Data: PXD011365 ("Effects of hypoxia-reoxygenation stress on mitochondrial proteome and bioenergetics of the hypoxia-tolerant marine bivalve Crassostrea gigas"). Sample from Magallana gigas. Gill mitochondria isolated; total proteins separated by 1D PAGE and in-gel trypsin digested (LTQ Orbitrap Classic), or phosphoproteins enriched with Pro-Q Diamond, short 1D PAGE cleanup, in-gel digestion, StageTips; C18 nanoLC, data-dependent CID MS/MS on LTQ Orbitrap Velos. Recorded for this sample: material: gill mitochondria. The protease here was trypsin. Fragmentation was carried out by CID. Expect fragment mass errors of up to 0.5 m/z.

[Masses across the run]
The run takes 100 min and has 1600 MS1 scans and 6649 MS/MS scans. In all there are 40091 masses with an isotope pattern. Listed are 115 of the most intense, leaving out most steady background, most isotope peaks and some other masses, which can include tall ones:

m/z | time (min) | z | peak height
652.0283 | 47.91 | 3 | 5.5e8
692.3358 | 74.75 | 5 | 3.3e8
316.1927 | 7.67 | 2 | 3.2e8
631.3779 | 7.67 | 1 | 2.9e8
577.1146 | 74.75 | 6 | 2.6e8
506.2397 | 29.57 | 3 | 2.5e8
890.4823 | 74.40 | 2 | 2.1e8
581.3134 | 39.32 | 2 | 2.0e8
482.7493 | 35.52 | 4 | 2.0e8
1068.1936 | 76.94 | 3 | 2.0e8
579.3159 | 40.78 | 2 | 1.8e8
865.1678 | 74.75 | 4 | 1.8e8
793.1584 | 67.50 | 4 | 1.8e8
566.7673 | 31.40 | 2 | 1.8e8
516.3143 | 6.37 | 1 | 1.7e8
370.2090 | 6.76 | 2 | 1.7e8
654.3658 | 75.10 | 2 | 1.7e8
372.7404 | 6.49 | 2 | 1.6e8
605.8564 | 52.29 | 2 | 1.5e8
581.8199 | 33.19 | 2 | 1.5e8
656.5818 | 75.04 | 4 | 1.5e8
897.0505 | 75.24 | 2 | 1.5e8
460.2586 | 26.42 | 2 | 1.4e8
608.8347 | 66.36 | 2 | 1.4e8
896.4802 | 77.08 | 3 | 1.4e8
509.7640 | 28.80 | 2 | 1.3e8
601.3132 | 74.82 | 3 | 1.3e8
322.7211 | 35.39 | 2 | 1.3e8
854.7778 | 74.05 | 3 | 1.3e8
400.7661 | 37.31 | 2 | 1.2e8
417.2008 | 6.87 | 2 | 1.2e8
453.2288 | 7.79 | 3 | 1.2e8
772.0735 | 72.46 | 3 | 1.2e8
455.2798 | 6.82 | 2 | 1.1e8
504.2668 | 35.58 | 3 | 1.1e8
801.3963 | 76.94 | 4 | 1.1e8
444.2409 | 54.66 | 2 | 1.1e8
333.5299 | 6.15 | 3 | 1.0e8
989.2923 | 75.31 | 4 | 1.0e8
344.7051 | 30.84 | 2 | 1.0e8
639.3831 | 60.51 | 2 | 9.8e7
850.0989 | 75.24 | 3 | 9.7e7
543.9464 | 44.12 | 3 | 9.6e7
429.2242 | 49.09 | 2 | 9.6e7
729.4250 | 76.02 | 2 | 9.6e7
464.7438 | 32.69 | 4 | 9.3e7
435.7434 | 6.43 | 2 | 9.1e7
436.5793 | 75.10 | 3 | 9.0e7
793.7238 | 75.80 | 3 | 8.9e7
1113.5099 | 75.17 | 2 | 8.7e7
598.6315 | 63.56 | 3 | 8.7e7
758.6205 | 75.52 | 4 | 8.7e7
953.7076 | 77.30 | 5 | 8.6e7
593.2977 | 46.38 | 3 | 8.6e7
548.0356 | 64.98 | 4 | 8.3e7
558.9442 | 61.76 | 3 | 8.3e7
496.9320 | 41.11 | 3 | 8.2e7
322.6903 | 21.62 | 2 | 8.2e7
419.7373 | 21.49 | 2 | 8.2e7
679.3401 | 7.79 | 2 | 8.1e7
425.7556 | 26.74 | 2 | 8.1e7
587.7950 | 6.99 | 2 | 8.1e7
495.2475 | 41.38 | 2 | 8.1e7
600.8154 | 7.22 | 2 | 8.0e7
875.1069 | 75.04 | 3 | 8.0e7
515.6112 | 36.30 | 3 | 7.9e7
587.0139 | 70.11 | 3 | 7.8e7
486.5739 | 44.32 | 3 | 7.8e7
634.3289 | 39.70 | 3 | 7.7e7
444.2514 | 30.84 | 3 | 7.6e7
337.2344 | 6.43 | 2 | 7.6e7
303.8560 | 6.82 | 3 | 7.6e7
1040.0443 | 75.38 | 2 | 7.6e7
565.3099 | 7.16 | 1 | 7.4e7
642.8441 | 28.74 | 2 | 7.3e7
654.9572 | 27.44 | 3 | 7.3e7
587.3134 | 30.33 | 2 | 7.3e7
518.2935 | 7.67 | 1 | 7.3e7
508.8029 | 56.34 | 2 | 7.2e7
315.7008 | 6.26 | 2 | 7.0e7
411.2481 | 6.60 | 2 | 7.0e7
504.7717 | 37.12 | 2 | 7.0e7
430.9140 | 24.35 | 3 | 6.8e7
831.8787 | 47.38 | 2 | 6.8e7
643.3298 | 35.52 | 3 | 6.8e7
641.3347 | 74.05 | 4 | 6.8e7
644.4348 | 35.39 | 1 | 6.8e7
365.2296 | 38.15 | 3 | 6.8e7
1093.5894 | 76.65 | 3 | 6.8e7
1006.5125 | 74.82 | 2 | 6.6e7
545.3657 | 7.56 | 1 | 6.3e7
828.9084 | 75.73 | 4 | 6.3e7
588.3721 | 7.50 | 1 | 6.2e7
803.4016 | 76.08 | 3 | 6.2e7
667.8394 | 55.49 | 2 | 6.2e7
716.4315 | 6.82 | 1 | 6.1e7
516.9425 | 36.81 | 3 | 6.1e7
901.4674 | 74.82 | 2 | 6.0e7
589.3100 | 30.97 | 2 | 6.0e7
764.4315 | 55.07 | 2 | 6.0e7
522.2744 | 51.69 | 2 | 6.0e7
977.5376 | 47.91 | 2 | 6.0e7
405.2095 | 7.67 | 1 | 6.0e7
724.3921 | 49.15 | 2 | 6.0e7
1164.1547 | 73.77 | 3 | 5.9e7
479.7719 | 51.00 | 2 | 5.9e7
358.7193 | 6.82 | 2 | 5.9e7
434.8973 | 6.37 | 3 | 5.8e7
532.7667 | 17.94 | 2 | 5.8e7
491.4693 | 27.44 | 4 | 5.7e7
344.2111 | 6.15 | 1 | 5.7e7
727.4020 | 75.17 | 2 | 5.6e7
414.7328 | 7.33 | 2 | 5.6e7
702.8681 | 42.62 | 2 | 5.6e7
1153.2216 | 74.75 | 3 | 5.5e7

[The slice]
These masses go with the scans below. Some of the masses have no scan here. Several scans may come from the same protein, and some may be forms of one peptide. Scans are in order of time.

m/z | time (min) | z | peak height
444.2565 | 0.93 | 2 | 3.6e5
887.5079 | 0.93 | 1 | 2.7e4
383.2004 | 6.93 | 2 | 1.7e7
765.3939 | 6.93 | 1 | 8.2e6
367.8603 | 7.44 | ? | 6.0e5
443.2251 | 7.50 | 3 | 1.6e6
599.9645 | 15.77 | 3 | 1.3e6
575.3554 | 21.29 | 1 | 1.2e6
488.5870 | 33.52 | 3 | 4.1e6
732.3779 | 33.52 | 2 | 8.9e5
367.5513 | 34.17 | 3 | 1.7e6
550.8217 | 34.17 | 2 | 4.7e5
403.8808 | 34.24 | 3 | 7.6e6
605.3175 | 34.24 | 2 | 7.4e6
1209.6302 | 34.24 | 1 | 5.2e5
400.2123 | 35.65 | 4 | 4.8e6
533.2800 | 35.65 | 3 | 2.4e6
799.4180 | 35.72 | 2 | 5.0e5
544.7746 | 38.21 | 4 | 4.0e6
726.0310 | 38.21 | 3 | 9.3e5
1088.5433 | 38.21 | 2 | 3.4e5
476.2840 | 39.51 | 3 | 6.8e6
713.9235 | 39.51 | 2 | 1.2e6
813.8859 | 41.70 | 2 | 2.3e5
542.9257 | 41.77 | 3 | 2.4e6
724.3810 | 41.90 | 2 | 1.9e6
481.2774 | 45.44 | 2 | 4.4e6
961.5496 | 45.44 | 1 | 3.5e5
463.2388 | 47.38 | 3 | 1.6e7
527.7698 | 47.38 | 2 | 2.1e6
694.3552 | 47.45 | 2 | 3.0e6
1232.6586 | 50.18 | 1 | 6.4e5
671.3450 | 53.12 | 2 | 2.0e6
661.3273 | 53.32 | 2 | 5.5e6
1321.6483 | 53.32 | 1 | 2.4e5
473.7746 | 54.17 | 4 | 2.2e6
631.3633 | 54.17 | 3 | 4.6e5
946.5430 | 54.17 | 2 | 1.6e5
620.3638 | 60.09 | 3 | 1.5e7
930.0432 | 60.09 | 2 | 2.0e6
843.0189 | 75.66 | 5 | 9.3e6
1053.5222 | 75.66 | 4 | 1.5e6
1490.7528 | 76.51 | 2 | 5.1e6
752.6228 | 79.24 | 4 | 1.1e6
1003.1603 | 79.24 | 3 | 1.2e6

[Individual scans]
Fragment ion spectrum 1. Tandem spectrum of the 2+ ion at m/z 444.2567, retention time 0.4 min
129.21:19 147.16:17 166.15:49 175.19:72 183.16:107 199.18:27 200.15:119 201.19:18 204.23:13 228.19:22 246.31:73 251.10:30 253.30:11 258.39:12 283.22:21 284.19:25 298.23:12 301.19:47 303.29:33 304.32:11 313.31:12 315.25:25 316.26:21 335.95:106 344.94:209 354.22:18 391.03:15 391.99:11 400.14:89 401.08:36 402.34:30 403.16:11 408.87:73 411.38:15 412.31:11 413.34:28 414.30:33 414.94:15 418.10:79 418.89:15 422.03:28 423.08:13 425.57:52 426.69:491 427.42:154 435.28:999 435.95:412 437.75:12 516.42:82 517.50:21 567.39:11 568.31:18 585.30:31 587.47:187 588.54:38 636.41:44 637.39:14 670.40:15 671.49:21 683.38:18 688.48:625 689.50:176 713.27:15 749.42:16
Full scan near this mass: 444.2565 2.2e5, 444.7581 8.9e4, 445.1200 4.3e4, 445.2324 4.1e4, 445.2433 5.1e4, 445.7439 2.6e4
Fragment assignments: y1 = 175.19, y2 = 303.29, y3 = 402.34, y4 = 516.42, y5 = 587.47, y6 = 688.48, y6^2 = 344.94, y7^2 = 408.87, b2 = 200.15, b3 = 301.19, b6 = 585.30, y6-17 = 671.49, y6-18^2 = 335.95, b2-17 = 183.16, b3-18 = 283.22, b3-17 = 284.19, parent-18^2 = 435.28, y3+i = 403.16, y4+i = 517.50, y5+i = 588.54, y6+i = 689.50
Best hit: AQTANVKR
How sure: very high, 99%
Lower-ranked matches: none
Protein: Flotillin-2 (CGI_10024320, K1QGA2, Magallana gigas)

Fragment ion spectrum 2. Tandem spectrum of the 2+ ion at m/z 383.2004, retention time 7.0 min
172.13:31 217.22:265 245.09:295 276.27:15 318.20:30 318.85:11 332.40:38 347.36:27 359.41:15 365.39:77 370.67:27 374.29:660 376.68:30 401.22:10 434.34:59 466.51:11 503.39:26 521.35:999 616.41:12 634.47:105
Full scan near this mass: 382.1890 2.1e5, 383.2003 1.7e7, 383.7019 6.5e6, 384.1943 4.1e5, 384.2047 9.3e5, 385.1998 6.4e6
Fragment assignments: y2 = 276.27, y3 = 347.36, y4 = 434.34, y5 = 521.35, y6 = 634.47, b2 = 245.09, b3 = 332.40, y5-18 = 503.39, y6-18 = 616.41, a2 = 217.22, parent-18^2 = 374.29
Best hit: MLSSATR
How sure: very high, 99%
Lower-ranked matches: none
Protein: Branched-chain-amino-acid aminotransferase (A0A8W8N8Y6, Magallana gigas)

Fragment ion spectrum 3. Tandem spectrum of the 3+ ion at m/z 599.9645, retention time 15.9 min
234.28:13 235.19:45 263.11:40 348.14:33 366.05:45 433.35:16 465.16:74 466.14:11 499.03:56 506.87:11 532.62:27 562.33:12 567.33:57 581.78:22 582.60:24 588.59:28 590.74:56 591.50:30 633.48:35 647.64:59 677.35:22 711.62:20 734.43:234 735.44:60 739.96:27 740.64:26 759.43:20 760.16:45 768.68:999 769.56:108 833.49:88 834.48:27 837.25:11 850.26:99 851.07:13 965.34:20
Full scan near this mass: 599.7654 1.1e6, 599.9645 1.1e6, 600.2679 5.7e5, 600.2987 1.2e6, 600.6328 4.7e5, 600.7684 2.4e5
Fragment assignments: none made
Best hit: no peptide assigned

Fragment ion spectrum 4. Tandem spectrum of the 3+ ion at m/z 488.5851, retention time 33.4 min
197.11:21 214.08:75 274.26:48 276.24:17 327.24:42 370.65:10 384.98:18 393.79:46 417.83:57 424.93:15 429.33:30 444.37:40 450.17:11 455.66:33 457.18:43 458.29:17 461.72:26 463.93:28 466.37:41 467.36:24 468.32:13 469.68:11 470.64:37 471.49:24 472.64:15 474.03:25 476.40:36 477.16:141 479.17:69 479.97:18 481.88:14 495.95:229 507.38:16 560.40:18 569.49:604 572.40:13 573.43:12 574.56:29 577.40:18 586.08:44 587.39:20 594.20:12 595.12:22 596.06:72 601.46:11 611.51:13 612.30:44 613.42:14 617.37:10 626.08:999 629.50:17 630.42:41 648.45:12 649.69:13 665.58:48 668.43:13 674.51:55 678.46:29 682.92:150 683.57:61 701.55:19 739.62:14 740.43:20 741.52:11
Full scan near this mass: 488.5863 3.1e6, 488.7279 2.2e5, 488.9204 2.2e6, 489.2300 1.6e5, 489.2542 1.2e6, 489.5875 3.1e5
Fragment assignments: y8^2 = 495.95, y9^2 = 569.49, y10^2 = 626.08, y11^2 = 682.92, b2 = 214.08, b3 = 327.24, b5 = 630.42
Best hit: VNLFRPTENM[Oxidation]AR
How sure: very high, 99%
Lower-ranked matches: none
Protein: Branched-chain-amino-acid aminotransferase (A0A8W8N8Y6, Magallana gigas)

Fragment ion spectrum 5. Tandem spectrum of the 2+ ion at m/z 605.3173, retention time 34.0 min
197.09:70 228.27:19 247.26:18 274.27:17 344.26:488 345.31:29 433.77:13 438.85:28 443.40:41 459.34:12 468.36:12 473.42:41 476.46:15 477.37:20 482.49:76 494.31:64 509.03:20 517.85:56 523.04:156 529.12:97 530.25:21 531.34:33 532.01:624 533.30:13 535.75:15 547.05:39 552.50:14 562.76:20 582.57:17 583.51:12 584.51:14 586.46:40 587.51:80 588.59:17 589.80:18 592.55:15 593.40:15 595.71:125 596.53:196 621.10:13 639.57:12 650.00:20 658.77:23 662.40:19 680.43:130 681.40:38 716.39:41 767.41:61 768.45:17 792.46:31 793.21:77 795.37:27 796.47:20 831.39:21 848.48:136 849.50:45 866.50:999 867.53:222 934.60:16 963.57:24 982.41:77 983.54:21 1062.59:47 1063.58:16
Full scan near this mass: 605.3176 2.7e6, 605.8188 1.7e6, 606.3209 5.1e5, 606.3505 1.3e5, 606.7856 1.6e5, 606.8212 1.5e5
Fragment assignments: y3 = 344.26, y4 = 443.40, y6 = 716.39, y8 = 982.41, b4 = 494.31, b5 = 680.43, b6 = 767.41, b7 = 866.50, b8 = 963.57, b9 = 1062.59, b9^2 = 532.01, b4-17 = 477.37, b7-18 = 848.48, b9-18^2 = 523.04, parent-18^2 = 596.53, b5+i = 681.40, b6+i = 768.45, b7+i = 867.53, y8+i = 983.54, b9+i = 1063.58
Best hit: VKHEWSVPVE
How sure: very high, 99%
Lower-ranked matches: none
Protein: Branched-chain-amino-acid aminotransferase (A0A8W8N8Y6, Magallana gigas)

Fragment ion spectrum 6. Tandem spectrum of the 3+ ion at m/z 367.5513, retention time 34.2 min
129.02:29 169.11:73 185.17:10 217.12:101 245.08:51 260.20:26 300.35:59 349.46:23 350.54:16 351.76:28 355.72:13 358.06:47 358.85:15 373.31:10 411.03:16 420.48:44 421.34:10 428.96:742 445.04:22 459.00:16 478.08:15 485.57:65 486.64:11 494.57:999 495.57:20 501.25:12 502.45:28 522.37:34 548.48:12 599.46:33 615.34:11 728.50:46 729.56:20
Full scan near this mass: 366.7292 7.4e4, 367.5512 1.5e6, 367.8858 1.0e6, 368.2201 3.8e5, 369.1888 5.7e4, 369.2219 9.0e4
Fragment assignments: y2 = 260.20, y7^2 = 428.96, y8^2 = 494.57, b2 = 245.08, a2 = 217.12
Best hit: IMKEPELLK
How sure: very high, 99%
Lower-ranked matches: none
Protein: Flotillin-2 (CGI_10024320, K1QGA2, Magallana gigas)

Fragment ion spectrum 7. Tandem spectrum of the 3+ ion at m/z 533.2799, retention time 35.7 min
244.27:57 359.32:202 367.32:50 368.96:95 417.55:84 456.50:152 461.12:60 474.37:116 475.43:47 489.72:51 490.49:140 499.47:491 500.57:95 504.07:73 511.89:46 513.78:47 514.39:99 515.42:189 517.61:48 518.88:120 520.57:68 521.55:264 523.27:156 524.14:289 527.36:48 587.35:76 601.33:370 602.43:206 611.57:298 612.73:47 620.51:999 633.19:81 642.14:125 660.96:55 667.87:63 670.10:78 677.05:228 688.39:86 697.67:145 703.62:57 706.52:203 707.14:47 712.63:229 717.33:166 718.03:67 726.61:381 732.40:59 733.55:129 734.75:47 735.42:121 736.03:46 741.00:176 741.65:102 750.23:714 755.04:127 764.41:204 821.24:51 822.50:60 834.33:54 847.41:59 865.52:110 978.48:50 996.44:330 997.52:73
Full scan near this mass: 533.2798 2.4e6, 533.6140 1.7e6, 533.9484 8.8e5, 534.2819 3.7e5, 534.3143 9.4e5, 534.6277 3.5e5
Fragment assignments: y3 = 359.32, y4 = 474.37, y5 = 602.43, y6 = 733.55, y6^2 = 367.32, y8^2 = 499.47, y10^2 = 642.14, y11^2 = 706.52, y12^2 = 750.23, b5 = 601.33, b6 = 764.41, b7 = 865.52, b8 = 996.44, b10^2 = 620.51, b11^2 = 677.05, b12^2 = 726.61, y12-18^2 = 741.00, b7-18 = 847.41, b8-18 = 978.48, b11-18^2 = 667.87, y8-18^2 or b8-17^2 = 490.49, y4+i = 475.43, y6+i = 734.75
Best hit: VSEREYTMKDLVK
How sure: very high, 99%
Lower-ranked matches: none
Protein: Branched-chain-amino-acid aminotransferase (A0A8W8N8Y6, Magallana gigas)

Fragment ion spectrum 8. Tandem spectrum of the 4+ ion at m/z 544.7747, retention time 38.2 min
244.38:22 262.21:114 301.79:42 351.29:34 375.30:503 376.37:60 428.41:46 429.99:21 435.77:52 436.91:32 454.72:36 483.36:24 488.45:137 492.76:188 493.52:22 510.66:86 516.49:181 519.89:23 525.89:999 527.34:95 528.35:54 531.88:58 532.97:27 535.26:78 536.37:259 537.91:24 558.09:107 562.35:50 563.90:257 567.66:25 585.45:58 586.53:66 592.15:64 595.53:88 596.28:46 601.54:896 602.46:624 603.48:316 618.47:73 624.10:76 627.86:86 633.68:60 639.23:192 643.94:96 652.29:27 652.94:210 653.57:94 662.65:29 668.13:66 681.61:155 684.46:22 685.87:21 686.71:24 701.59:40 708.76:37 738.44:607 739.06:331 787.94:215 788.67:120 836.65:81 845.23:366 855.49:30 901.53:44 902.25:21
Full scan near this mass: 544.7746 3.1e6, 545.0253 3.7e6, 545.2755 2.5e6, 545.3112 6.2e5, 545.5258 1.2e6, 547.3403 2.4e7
Fragment assignments: y2 = 262.21, y3 = 375.30, y4 = 488.45, y6 = 701.59, b10^2 = 537.91, b12^2 = 652.94, b13^2 = 681.61, b14^2 = 738.44, b14^3 = 492.76, b15^2 = 787.94, b15^3 = 525.89, b16^2 = 845.23, b16^3 = 563.90, b17^2 = 901.53, b17^3 = 601.54, b18^3 = 639.23, y3+i = 376.37
Best hit: MVGHKPHGDDMVGNVNILSR
How sure: very high, 99%
Lower-ranked matches: none
Protein: ATP-dependent (S)-NAD(P)H-hydrate dehydratase (A0A8W8LG65, Magallana gigas)

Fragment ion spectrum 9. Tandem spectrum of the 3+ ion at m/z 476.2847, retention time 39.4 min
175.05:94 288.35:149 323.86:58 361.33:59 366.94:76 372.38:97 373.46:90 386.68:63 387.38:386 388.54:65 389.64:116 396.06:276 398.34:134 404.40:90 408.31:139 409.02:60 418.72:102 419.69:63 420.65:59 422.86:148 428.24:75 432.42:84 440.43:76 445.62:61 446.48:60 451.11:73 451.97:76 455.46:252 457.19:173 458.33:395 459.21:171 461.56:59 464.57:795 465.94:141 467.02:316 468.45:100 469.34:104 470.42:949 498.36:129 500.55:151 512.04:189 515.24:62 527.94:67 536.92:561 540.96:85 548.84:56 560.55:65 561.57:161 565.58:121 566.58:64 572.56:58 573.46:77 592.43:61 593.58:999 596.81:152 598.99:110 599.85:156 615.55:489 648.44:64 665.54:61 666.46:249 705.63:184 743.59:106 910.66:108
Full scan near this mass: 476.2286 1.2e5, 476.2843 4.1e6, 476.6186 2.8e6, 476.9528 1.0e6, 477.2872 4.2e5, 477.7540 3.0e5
Fragment assignments: y1 = 175.05, y2 = 288.35, y3 = 387.38, y4 = 500.55, y5 = 615.55, y6 = 743.59, y6^2 = 372.38, y7^2 = 422.86, y9^2 = 536.92, y10^2 = 593.58, b4 = 469.34, b8^2 = 464.57, b6-18 = 666.46, b8-18^2 = 455.46, b9-18^2 = 512.04, b10-18^2 = 561.57, parent-18^3 = 470.42, y3+i = 388.54
Best hit: QILNNTKDIVLR
How sure: very high, 99%
Lower-ranked matches: none
Protein: ATP-dependent (S)-NAD(P)H-hydrate dehydratase (A0A8W8LG65, Magallana gigas)

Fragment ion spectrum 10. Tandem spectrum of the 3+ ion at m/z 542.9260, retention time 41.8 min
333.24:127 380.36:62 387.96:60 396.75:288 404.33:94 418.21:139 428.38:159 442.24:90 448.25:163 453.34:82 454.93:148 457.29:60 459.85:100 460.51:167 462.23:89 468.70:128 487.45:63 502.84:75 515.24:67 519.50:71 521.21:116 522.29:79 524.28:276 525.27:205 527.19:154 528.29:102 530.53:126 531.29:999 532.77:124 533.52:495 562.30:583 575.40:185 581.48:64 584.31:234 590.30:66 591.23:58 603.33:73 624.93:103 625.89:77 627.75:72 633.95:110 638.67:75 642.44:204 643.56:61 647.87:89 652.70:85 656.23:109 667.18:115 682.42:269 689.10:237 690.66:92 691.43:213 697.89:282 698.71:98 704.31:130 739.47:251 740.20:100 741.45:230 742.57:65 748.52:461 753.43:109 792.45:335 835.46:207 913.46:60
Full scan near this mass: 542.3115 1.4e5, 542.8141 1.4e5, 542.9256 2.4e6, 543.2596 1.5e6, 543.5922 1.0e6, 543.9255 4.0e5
Fragment assignments: y3 = 333.24, y4 = 448.25, y5 = 562.30, y7 = 792.45, y7^2 = 396.75, y8^2 = 462.23, y10^2 = 584.31, y11^2 = 633.95, y12^2 = 697.89, y13^2 = 748.52, b6 = 704.31, b7 = 835.46, b7^2 = 418.21, b8^2 = 468.70, b9^2 = 533.52, b10^2 = 590.30, b11^2 = 647.87, b4-18 = 442.24, b10-18^2 = 581.48, y6 or b12^2 = 691.43
Best hit: MTKVPFMTENDSAR
How sure: very high, 99%
Lower-ranked matches: none
Protein: Failed axon connections-like protein (CGI_10004518, K1Q2C5, Magallana gigas)

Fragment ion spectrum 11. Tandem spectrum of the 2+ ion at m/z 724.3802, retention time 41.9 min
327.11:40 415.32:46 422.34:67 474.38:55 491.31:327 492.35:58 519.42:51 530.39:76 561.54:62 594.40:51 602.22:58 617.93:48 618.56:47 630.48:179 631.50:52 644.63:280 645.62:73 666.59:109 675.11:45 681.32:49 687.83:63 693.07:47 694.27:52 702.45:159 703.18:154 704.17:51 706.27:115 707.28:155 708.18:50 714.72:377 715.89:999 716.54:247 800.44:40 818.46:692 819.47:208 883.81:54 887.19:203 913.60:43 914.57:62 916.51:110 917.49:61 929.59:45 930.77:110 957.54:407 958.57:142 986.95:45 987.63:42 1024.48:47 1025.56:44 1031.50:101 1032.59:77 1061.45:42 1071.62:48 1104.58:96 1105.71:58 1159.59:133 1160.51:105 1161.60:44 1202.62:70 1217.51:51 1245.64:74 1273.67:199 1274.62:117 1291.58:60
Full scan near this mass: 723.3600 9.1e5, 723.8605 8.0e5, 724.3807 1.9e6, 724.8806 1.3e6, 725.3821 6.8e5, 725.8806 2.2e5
Fragment assignments: y4 = 491.31, y7 = 818.46, y10^2 = 617.93, b4 = 474.38, b5 = 630.48, b8 = 957.54, b9 = 1071.62, b10 = 1202.62, b11 = 1273.67, y7-18 = 800.44, y9-17 = 1104.58, a8 = 929.59, y4+i = 492.35, b5+i = 631.50, y7+i = 819.47, b8+i = 958.57, y9-17+i = 1105.71, b11+i = 1274.62
Best hit: VNLFRPTENMAR
How sure: very high, 99%
Lower-ranked matches: none
Protein: Branched-chain-amino-acid aminotransferase (A0A8W8N8Y6, Magallana gigas)

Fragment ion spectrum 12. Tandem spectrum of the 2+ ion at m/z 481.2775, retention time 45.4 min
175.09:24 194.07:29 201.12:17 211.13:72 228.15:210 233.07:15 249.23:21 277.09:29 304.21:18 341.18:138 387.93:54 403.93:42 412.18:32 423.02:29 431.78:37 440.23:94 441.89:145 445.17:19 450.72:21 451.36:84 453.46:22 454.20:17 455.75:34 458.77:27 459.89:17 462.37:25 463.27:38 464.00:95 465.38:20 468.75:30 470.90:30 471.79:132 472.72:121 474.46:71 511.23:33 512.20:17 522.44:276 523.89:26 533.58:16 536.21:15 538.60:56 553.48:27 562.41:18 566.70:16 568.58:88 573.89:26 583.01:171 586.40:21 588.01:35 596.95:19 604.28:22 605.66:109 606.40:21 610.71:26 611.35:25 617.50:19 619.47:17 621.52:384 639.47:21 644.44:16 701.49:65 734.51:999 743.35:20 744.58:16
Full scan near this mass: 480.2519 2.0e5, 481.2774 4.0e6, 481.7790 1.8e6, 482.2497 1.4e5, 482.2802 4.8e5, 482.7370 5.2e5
Fragment assignments: y1 = 175.09, y3 = 451.36, y4 = 522.44, y5 = 621.52, y6 = 734.51, b2 = 228.15, b3 = 341.18, b4 = 440.23, b5 = 511.23, y5-17 = 604.28, b2-17 = 211.13
Best hit: VQLVAFER
How sure: very high, 99%
Lower-ranked matches: none
Protein: Putative beta-D-xylosidase 5 (CGI_10017858, K1QYF0, Magallana gigas)

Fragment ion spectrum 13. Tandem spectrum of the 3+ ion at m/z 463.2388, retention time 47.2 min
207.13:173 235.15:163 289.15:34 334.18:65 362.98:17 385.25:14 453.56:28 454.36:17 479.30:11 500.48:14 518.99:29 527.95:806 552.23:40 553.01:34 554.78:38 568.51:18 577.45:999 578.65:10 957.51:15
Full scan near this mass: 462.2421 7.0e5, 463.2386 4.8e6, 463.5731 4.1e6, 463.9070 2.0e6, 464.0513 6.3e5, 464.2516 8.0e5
Fragment assignments: y9^2 = 527.95, y10^2 = 577.45, b2 = 235.15, b3 = 334.18, y9-18^2 = 518.99, a2 = 207.13
Best hit: SFVPPLSNDFHK
How sure: high, 90%
Lower-ranked matches: none
Protein: ATP-dependent (S)-NAD(P)H-hydrate dehydratase (A0A8W8LG65, Magallana gigas)

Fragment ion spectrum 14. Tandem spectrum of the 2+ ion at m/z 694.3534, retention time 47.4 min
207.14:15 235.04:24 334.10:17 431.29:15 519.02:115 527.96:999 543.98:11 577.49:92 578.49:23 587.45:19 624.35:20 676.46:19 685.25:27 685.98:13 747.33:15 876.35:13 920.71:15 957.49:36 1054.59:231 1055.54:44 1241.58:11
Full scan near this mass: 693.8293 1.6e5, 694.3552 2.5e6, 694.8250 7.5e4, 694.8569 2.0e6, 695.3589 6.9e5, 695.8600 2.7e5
Same neutral mass as scan 13, at another charge and at about the same time. Recurring here: scan 13's b2, y9^2 and y10^2.
Fragment assignments: y9 = 1054.59, y9^2 = 527.96, y10^2 = 577.49, b2 = 235.04, b11 = 1241.58, y9-18^2 = 519.02, b6-17 = 624.35, a2 = 207.14, parent-18^2 = 685.25, y9+i = 1055.54
Best hit: SFVPPLSNDFHK
How sure: very high, 99%
Lower-ranked matches: none
Protein: ATP-dependent (S)-NAD(P)H-hydrate dehydratase (A0A8W8LG65, Magallana gigas)

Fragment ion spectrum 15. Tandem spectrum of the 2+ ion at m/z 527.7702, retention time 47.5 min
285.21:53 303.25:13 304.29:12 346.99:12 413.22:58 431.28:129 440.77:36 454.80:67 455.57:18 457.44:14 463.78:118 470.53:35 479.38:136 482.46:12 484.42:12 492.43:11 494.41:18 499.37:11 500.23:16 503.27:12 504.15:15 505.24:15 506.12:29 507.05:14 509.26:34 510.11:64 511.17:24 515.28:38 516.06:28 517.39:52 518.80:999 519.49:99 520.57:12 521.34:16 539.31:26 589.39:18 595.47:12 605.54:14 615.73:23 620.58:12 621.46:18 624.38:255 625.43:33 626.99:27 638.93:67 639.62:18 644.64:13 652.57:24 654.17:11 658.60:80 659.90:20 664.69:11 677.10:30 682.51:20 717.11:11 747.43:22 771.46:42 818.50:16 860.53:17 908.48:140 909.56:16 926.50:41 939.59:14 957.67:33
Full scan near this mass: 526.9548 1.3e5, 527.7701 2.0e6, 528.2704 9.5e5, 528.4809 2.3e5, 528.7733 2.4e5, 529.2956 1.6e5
Fragment assignments: y3 = 431.28, y6 = 747.43, y8 = 957.67, y8^2 = 479.38, b5 = 509.26, b6 = 624.38, b7 = 771.46, b8 = 908.48, y3-18 = 413.22, parent-18^2 = 518.80, b6+i = 625.43, b8+i = 909.56
Best hit: PPLSNDFHK
How sure: very high, 99%
Lower-ranked matches: none
Protein: ATP-dependent (S)-NAD(P)H-hydrate dehydratase (A0A8W8LG65, Magallana gigas)

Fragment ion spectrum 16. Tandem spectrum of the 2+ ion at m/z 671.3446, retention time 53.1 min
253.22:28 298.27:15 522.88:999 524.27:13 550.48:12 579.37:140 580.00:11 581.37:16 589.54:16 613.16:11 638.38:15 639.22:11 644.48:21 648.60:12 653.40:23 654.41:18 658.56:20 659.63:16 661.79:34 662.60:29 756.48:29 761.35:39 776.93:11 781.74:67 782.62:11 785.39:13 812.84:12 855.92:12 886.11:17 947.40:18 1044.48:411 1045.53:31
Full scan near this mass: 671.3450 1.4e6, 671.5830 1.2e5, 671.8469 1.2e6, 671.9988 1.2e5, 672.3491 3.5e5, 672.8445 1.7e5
Fragment assignments: y7 = 761.35, y9 = 1044.48, y9^2 = 522.88, y10^2 = 579.37, b6 = 638.38, y9+i = 1045.53
Best hit: LAIPWGDQENAK
How sure: very high, 99%
Lower-ranked matches: none
Protein: Guanine nucleotide-binding protein subunit alpha-12 (CGI_10020412, K1RBW4, Magallana gigas)

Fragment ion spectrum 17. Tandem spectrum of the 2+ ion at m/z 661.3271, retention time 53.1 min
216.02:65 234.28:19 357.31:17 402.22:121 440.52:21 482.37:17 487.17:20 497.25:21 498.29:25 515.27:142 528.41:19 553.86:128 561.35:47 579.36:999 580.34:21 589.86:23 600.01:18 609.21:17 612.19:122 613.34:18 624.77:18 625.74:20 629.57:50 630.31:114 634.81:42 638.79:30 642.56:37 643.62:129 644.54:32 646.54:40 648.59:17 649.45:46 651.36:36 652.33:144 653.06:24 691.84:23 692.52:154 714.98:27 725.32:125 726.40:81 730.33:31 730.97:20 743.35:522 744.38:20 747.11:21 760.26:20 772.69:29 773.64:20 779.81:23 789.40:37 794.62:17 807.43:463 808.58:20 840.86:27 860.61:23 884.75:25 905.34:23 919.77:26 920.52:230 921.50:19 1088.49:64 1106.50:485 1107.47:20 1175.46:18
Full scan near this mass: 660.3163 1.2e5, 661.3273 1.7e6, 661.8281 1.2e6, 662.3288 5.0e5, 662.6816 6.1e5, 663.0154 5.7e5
Fragment assignments: y5 = 579.36, y6 = 692.52, y7 = 807.43, y8 = 920.52, y9 = 1106.50, y9^2 = 553.86, b3 = 402.22, b4 = 515.27, b5 = 630.31, b6 = 743.35, b9 = 1088.49, y5-18 = 561.35, y7-18 = 789.40, b4-18 = 497.25, b4-17 = 498.29, b5-18 = 612.19, b6-18 = 725.32, parent-18^2 = 652.33, y5+i = 580.34, b6+i = 744.38, y7+i = 808.58, y8+i = 921.50, y9+i = 1107.47
Best hit: SQWLDIPTM[Oxidation]SK
How sure: very high, 99%
Lower-ranked matches: none
Protein: Branched-chain-amino-acid aminotransferase (A0A8W8N8Y6, Magallana gigas)

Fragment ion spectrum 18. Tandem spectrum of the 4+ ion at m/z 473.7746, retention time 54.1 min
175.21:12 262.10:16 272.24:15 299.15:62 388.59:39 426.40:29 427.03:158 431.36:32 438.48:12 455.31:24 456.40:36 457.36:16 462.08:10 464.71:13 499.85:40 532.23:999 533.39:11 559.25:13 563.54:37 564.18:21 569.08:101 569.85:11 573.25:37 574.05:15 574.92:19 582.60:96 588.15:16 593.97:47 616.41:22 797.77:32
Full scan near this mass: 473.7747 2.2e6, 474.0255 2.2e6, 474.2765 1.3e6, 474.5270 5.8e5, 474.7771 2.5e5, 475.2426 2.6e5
Fragment assignments: y10^2 = 582.60, y10^3 = 388.59, y11^3 = 426.40, y13^3 = 499.85, y14^2 = 797.77, y14^3 = 532.23, y16^3 = 593.97, b3 = 299.15, b6 = 616.41, b9-18^2 = 455.31, y15-18^3 or y15-17^3 = 569.08
Best hit: IGQPGYIPTKLDILHAR
How sure: very high, 99%
Lower-ranked matches: none
Protein: Guanine nucleotide-binding protein subunit alpha-12 (CGI_10020412, K1RBW4, Magallana gigas)

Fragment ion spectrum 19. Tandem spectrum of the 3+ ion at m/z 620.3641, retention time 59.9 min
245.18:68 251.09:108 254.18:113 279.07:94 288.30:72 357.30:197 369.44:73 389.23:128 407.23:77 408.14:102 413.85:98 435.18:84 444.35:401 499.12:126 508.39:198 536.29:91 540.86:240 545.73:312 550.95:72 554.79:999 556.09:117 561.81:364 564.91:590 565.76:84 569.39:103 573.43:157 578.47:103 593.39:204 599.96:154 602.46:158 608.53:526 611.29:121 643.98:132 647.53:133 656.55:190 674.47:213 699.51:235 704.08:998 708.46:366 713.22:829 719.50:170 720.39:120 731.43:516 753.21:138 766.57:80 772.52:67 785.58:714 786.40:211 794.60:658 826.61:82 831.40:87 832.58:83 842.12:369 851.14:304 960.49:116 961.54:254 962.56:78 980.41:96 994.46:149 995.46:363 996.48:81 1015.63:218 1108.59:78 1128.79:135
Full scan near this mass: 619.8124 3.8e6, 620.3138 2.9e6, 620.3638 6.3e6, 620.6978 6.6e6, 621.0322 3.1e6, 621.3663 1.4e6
Fragment assignments: y2 = 288.30, y4 = 444.35, y5 = 573.43, y6 = 674.47, y7 = 731.43, y11^2 = 578.47, y12^2 = 656.55, y13^2 = 713.22, y14^2 = 794.60, y15^2 = 851.14, b4 = 435.18, b9 = 1015.63, b9^2 = 508.39, b10 = 1128.79, b10^2 = 564.91, b11^2 = 593.39, b12^2 = 643.98, b13^2 = 708.46, y11-18^2 = 569.39, y12-18^2 = 647.53, b3-18 = 254.18, b10-18^2 = 556.09, b13-18^2 = 699.51, a4 = 407.23
Best hit: ASLYIRPTLIGTEGVLR
How sure: very high, 99%
Lower-ranked matches: none
Protein: Branched-chain-amino-acid aminotransferase (A0A8W8N8Y6, Magallana gigas)

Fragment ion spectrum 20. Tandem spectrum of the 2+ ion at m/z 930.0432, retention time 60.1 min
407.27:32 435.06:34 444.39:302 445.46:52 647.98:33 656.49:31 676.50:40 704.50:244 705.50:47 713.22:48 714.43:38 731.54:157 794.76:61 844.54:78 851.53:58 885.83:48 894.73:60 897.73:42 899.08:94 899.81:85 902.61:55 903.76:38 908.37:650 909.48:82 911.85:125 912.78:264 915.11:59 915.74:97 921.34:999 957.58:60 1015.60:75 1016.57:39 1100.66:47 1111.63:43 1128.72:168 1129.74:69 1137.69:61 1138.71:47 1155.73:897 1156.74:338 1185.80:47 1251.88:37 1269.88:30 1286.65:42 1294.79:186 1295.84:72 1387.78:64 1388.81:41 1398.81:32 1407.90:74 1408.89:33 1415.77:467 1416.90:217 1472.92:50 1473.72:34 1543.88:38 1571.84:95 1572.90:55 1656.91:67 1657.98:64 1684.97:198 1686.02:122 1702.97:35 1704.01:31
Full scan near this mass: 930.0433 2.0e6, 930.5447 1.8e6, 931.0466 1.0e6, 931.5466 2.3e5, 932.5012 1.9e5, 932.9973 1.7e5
The same neutral mass as scan 19, in a different charge state and at about the same time. The peaks in common include scan 19's b9, b10, y4, y7 and y13^2.
Fragment assignments: y4 = 444.39, y7 = 731.54, y8 = 844.54, y9 = 957.58, y11 = 1155.73, y13^2 = 713.22, y16^2 = 894.73, b6 = 704.50, b8 = 902.61, b9 = 1015.60, b10 = 1128.72, b11 = 1185.80, b12 = 1286.65, b13 = 1415.77, b14 = 1472.92, b15 = 1571.84, b16 = 1684.97, y11-18 = 1137.69, y12-17 = 1294.79, y13-17 = 1407.90, b10-17 = 1111.63, b12-17 = 1269.88, b13-17 = 1398.81, a4 = 407.27, a6 = 676.50, a15 = 1543.88, parent-18^2 = 921.34, y4+i = 445.46, b6+i = 705.50, b8+i = 903.76, b9+i = 1016.57, b10+i = 1129.74, y11+i = 1156.74, y12-17+i = 1295.84, y13-17+i = 1408.89, b13+i = 1416.90, b15+i = 1572.90, b16+i = 1686.02
Best hit: ASLYIRPTLIGTEGVLR
How sure: very high, 99%
Lower-ranked matches: none
Protein: Branched-chain-amino-acid aminotransferase (A0A8W8N8Y6, Magallana gigas)

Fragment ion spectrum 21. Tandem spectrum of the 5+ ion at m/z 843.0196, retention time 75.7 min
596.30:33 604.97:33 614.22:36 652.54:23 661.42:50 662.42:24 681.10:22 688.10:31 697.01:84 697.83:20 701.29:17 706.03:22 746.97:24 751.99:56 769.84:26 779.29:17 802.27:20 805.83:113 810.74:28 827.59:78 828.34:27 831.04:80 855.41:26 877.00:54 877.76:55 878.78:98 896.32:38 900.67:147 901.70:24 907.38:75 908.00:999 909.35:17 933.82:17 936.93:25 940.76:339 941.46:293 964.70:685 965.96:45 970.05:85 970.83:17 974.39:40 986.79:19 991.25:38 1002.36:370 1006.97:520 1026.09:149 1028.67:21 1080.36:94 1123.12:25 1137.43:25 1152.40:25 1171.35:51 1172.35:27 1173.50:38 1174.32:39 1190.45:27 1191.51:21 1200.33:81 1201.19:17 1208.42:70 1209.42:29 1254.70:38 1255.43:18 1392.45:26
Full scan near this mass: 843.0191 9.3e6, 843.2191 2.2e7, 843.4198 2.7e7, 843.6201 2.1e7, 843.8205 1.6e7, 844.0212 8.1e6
Fragment assignments: y24^3 = 940.76, y28^3 = 1080.36, y32^3 = 1200.33, b5 = 614.22, b6 = 701.29, b9 = 974.39, b10 = 1137.43, b11 = 1208.42, b13 = 1392.45, b13^2 = 697.01, b21^2 = 1173.50, b5-18 = 596.30, b11-18 = 1190.45, b18^2 or y26^3 = 1002.36, b11-18+i = 1191.51, b11+i = 1209.42
Best hit: TSFDYSGSEYAIAVPEREEVDIVDMEDIFKIPHLPAK
How sure: high, 90%
Lower-ranked matches: none
Protein: Cytochrome b-c1 complex subunit 2, mitochondrial (A0A8W8MH45, Magallana gigas)

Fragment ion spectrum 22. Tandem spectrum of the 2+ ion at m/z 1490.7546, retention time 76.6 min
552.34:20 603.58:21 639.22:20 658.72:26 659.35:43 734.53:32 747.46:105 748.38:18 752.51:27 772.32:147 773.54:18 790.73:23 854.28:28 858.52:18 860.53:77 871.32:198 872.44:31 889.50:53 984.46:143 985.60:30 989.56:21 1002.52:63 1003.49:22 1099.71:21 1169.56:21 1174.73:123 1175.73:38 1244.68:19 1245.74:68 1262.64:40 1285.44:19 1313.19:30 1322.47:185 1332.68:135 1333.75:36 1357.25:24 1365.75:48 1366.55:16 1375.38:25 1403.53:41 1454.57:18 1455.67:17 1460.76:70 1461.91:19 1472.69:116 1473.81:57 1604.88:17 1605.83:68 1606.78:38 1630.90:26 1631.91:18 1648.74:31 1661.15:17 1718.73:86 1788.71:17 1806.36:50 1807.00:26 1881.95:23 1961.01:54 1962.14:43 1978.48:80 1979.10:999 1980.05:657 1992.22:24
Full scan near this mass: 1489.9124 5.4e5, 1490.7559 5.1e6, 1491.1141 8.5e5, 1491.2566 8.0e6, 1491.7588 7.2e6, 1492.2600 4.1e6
Fragment assignments: y4 = 603.58, y6 = 747.46, y7 = 860.53, y8 = 989.56, y10 = 1174.73, y11 = 1245.74, y12 = 1332.68, y15 = 1605.83, y16 = 1718.73, y17 = 1881.95, y18 = 1979.10, y24^2 = 1322.47, y25^2 = 1365.75, b8 = 889.50, b9 = 1002.52, b11 = 1262.64, b15 = 1648.74, b17 = 1807.00, b19 = 1992.22, y18-18 = 1961.01, b6-18 = 659.35, b7-18 = 772.32, b8-18 = 871.32, b9-18 = 984.46, b11-18 = 1244.68, b15-18 = 1630.90, b13-18 or y14-18 = 1472.69, y6+i = 748.38, b8-18+i = 872.44, b9-18+i = 985.60, b9+i = 1003.49, y10+i = 1175.73, y12+i = 1333.75, y15+i = 1606.78, b15-18+i = 1631.91, y18-18+i = 1962.14, y18+i = 1980.05
Best hit: SYSPELIVLPYLDSASAGQEIGSWIER
How sure: very high, 99%
Lower-ranked matches: none
Protein: ATP-dependent (S)-NAD(P)H-hydrate dehydratase (A0A8W8LG65, Magallana gigas)

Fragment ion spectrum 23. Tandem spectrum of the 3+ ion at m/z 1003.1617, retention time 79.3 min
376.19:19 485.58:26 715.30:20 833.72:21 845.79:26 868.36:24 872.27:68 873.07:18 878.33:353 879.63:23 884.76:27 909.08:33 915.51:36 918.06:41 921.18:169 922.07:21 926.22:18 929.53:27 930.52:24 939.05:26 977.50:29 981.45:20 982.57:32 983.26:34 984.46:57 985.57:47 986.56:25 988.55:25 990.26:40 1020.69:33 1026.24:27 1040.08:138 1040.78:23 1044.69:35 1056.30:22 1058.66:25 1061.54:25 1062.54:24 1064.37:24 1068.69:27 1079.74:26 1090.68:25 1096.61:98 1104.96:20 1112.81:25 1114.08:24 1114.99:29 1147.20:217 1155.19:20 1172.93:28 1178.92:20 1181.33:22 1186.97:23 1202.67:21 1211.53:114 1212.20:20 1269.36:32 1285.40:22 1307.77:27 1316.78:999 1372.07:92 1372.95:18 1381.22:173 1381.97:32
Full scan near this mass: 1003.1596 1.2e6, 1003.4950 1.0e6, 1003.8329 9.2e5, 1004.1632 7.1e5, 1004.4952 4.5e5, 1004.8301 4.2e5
Fragment assignments: y15^2 = 918.06, y16^2 = 982.57, y17^2 = 1040.08, y18^2 = 1096.61, y19^2 = 1147.20, y20^2 = 1211.53, y22^2 = 1316.78, y22^3 = 878.33, y23^2 = 1381.22, y23^3 = 921.18, b3 = 376.19, b6 = 715.30, b8 = 929.53, b9 = 1044.69, y23-18^2 = 1372.07
Best hit: FVEPLETLDEVYEEIMDLLEDPRGR
How sure: high, 90%
Lower-ranked matches: none
Protein: Cytochrome b-c1 complex subunit 2, mitochondrial (A0A8W8MH45, Magallana gigas)

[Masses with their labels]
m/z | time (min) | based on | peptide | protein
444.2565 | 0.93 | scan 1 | AQTANVKR | Flotillin-2 (K1QGA2)
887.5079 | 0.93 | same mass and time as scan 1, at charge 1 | AQTANVKR | Flotillin-2 (K1QGA2)
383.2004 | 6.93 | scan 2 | MLSSATR | Branched-chain-amino-acid aminotransferase (A0A8W8N8Y6)
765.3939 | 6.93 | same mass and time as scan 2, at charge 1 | MLSSATR | Branched-chain-amino-acid aminotransferase (A0A8W8N8Y6)
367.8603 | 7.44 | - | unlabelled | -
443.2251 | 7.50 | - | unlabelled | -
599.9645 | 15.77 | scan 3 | unlabelled | -
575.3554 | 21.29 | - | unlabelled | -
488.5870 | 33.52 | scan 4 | VNLFRPTENM[Oxidation]AR | Branched-chain-amino-acid aminotransferase (A0A8W8N8Y6)
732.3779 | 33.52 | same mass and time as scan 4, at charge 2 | VNLFRPTENM[Oxidation]AR | Branched-chain-amino-acid aminotransferase (A0A8W8N8Y6)
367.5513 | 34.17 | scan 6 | IMKEPELLK | Flotillin-2 (K1QGA2)
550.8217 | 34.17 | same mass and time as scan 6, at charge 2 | IMKEPELLK | Flotillin-2 (K1QGA2)
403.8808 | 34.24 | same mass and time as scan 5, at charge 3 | VKHEWSVPVE | Branched-chain-amino-acid aminotransferase (A0A8W8N8Y6)
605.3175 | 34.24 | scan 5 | VKHEWSVPVE | Branched-chain-amino-acid aminotransferase (A0A8W8N8Y6)
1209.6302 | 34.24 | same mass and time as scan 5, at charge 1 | VKHEWSVPVE | Branched-chain-amino-acid aminotransferase (A0A8W8N8Y6)
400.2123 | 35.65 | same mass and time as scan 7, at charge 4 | VSEREYTMKDLVK | Branched-chain-amino-acid aminotransferase (A0A8W8N8Y6)
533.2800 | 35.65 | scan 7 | VSEREYTMKDLVK | Branched-chain-amino-acid aminotransferase (A0A8W8N8Y6)
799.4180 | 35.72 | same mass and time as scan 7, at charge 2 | VSEREYTMKDLVK | Branched-chain-amino-acid aminotransferase (A0A8W8N8Y6)
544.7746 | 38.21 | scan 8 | MVGHKPHGDDMVGNVNILSR | ATP-dependent (S)-NAD(P)H-hydrate dehydratase (A0A8W8LG65)
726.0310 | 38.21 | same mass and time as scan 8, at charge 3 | MVGHKPHGDDMVGNVNILSR | ATP-dependent (S)-NAD(P)H-hydrate dehydratase (A0A8W8LG65)
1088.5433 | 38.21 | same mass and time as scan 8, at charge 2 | MVGHKPHGDDMVGNVNILSR | ATP-dependent (S)-NAD(P)H-hydrate dehydratase (A0A8W8LG65)
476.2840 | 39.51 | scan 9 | QILNNTKDIVLR | ATP-dependent (S)-NAD(P)H-hydrate dehydratase (A0A8W8LG65)
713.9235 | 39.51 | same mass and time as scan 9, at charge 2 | QILNNTKDIVLR | ATP-dependent (S)-NAD(P)H-hydrate dehydratase (A0A8W8LG65)
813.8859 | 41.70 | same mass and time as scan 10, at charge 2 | MTKVPFMTENDSAR | Failed axon connections-like protein (K1Q2C5)
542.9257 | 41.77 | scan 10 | MTKVPFMTENDSAR | Failed axon connections-like protein (K1Q2C5)
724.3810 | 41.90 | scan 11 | VNLFRPTENMAR | Branched-chain-amino-acid aminotransferase (A0A8W8N8Y6)
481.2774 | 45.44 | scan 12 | VQLVAFER | Putative beta-D-xylosidase 5 (K1QYF0)
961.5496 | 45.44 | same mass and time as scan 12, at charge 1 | VQLVAFER | Putative beta-D-xylosidase 5 (K1QYF0)
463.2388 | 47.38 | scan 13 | SFVPPLSNDFHK | ATP-dependent (S)-NAD(P)H-hydrate dehydratase (A0A8W8LG65)
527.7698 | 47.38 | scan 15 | PPLSNDFHK | ATP-dependent (S)-NAD(P)H-hydrate dehydratase (A0A8W8LG65)
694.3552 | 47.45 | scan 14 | SFVPPLSNDFHK | ATP-dependent (S)-NAD(P)H-hydrate dehydratase (A0A8W8LG65)
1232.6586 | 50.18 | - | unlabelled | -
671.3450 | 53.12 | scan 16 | LAIPWGDQENAK | Guanine nucleotide-binding protein subunit alpha-12 (K1RBW4)
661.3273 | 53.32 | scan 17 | SQWLDIPTM[Oxidation]SK | Branched-chain-amino-acid aminotransferase (A0A8W8N8Y6)
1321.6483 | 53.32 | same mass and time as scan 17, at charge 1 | SQWLDIPTM[Oxidation]SK | Branched-chain-amino-acid aminotransferase (A0A8W8N8Y6)
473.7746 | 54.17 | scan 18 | IGQPGYIPTKLDILHAR | Guanine nucleotide-binding protein subunit alpha-12 (K1RBW4)
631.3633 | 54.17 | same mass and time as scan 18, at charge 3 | IGQPGYIPTKLDILHAR | Guanine nucleotide-binding protein subunit alpha-12 (K1RBW4)
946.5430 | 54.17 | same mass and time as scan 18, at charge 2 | IGQPGYIPTKLDILHAR | Guanine nucleotide-binding protein subunit alpha-12 (K1RBW4)
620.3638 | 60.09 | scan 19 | ASLYIRPTLIGTEGVLR | Branched-chain-amino-acid aminotransferase (A0A8W8N8Y6)
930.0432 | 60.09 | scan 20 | ASLYIRPTLIGTEGVLR | Branched-chain-amino-acid aminotransferase (A0A8W8N8Y6)
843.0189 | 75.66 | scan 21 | TSFDYSGSEYAIAVPEREEVDIVDMEDIFKIPHLPAK | Cytochrome b-c1 complex subunit 2, mitochondrial (A0A8W8MH45)
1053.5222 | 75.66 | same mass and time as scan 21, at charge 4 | TSFDYSGSEYAIAVPEREEVDIVDMEDIFKIPHLPAK | Cytochrome b-c1 complex subunit 2, mitochondrial (A0A8W8MH45)
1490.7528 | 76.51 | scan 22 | SYSPELIVLPYLDSASAGQEIGSWIER | ATP-dependent (S)-NAD(P)H-hydrate dehydratase (A0A8W8LG65)
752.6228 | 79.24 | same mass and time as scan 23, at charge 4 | FVEPLETLDEVYEEIMDLLEDPRGR | Cytochrome b-c1 complex subunit 2, mitochondrial (A0A8W8MH45)
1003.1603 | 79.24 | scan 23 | FVEPLETLDEVYEEIMDLLEDPRGR | Cytochrome b-c1 complex subunit 2, mitochondrial (A0A8W8MH45)

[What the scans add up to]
- Scans 1 and 6: 2 peptides of Flotillin-2 (CGI_10024320, K1QGA2, Magallana gigas). These scans cover residues 105-113 and 198-205 of its 452 residues.
- Scans 2, 4, 5, 7, 11, 17, 19 and 20: 6 peptides of Branched-chain-amino-acid aminotransferase (A0A8W8N8Y6, Magallana gigas). These scans cover residues 116-134, 166-182, 313-325, 354-364 and 384-393 of its 393 residues.
- Scans 8, 9, 13, 14, 15 and 22: 5 peptides of ATP-dependent (S)-NAD(P)H-hydrate dehydratase (A0A8W8LG65, Magallana gigas). These scans cover residues 45-56, 104-130, 145-156 and 203-222 of its 312 residues.
- Scans 16 and 18: 2 peptides of Guanine nucleotide-binding protein subunit alpha-12 (CGI_10020412, K1RBW4, Magallana gigas). These scans cover residues 87-98 and 159-175 of its 351 residues.
- Scans 21 and 23: 2 peptides of Cytochrome b-c1 complex subunit 2, mitochondrial (A0A8W8MH45, Magallana gigas). These scans cover residues 228-289 of its 484 residues.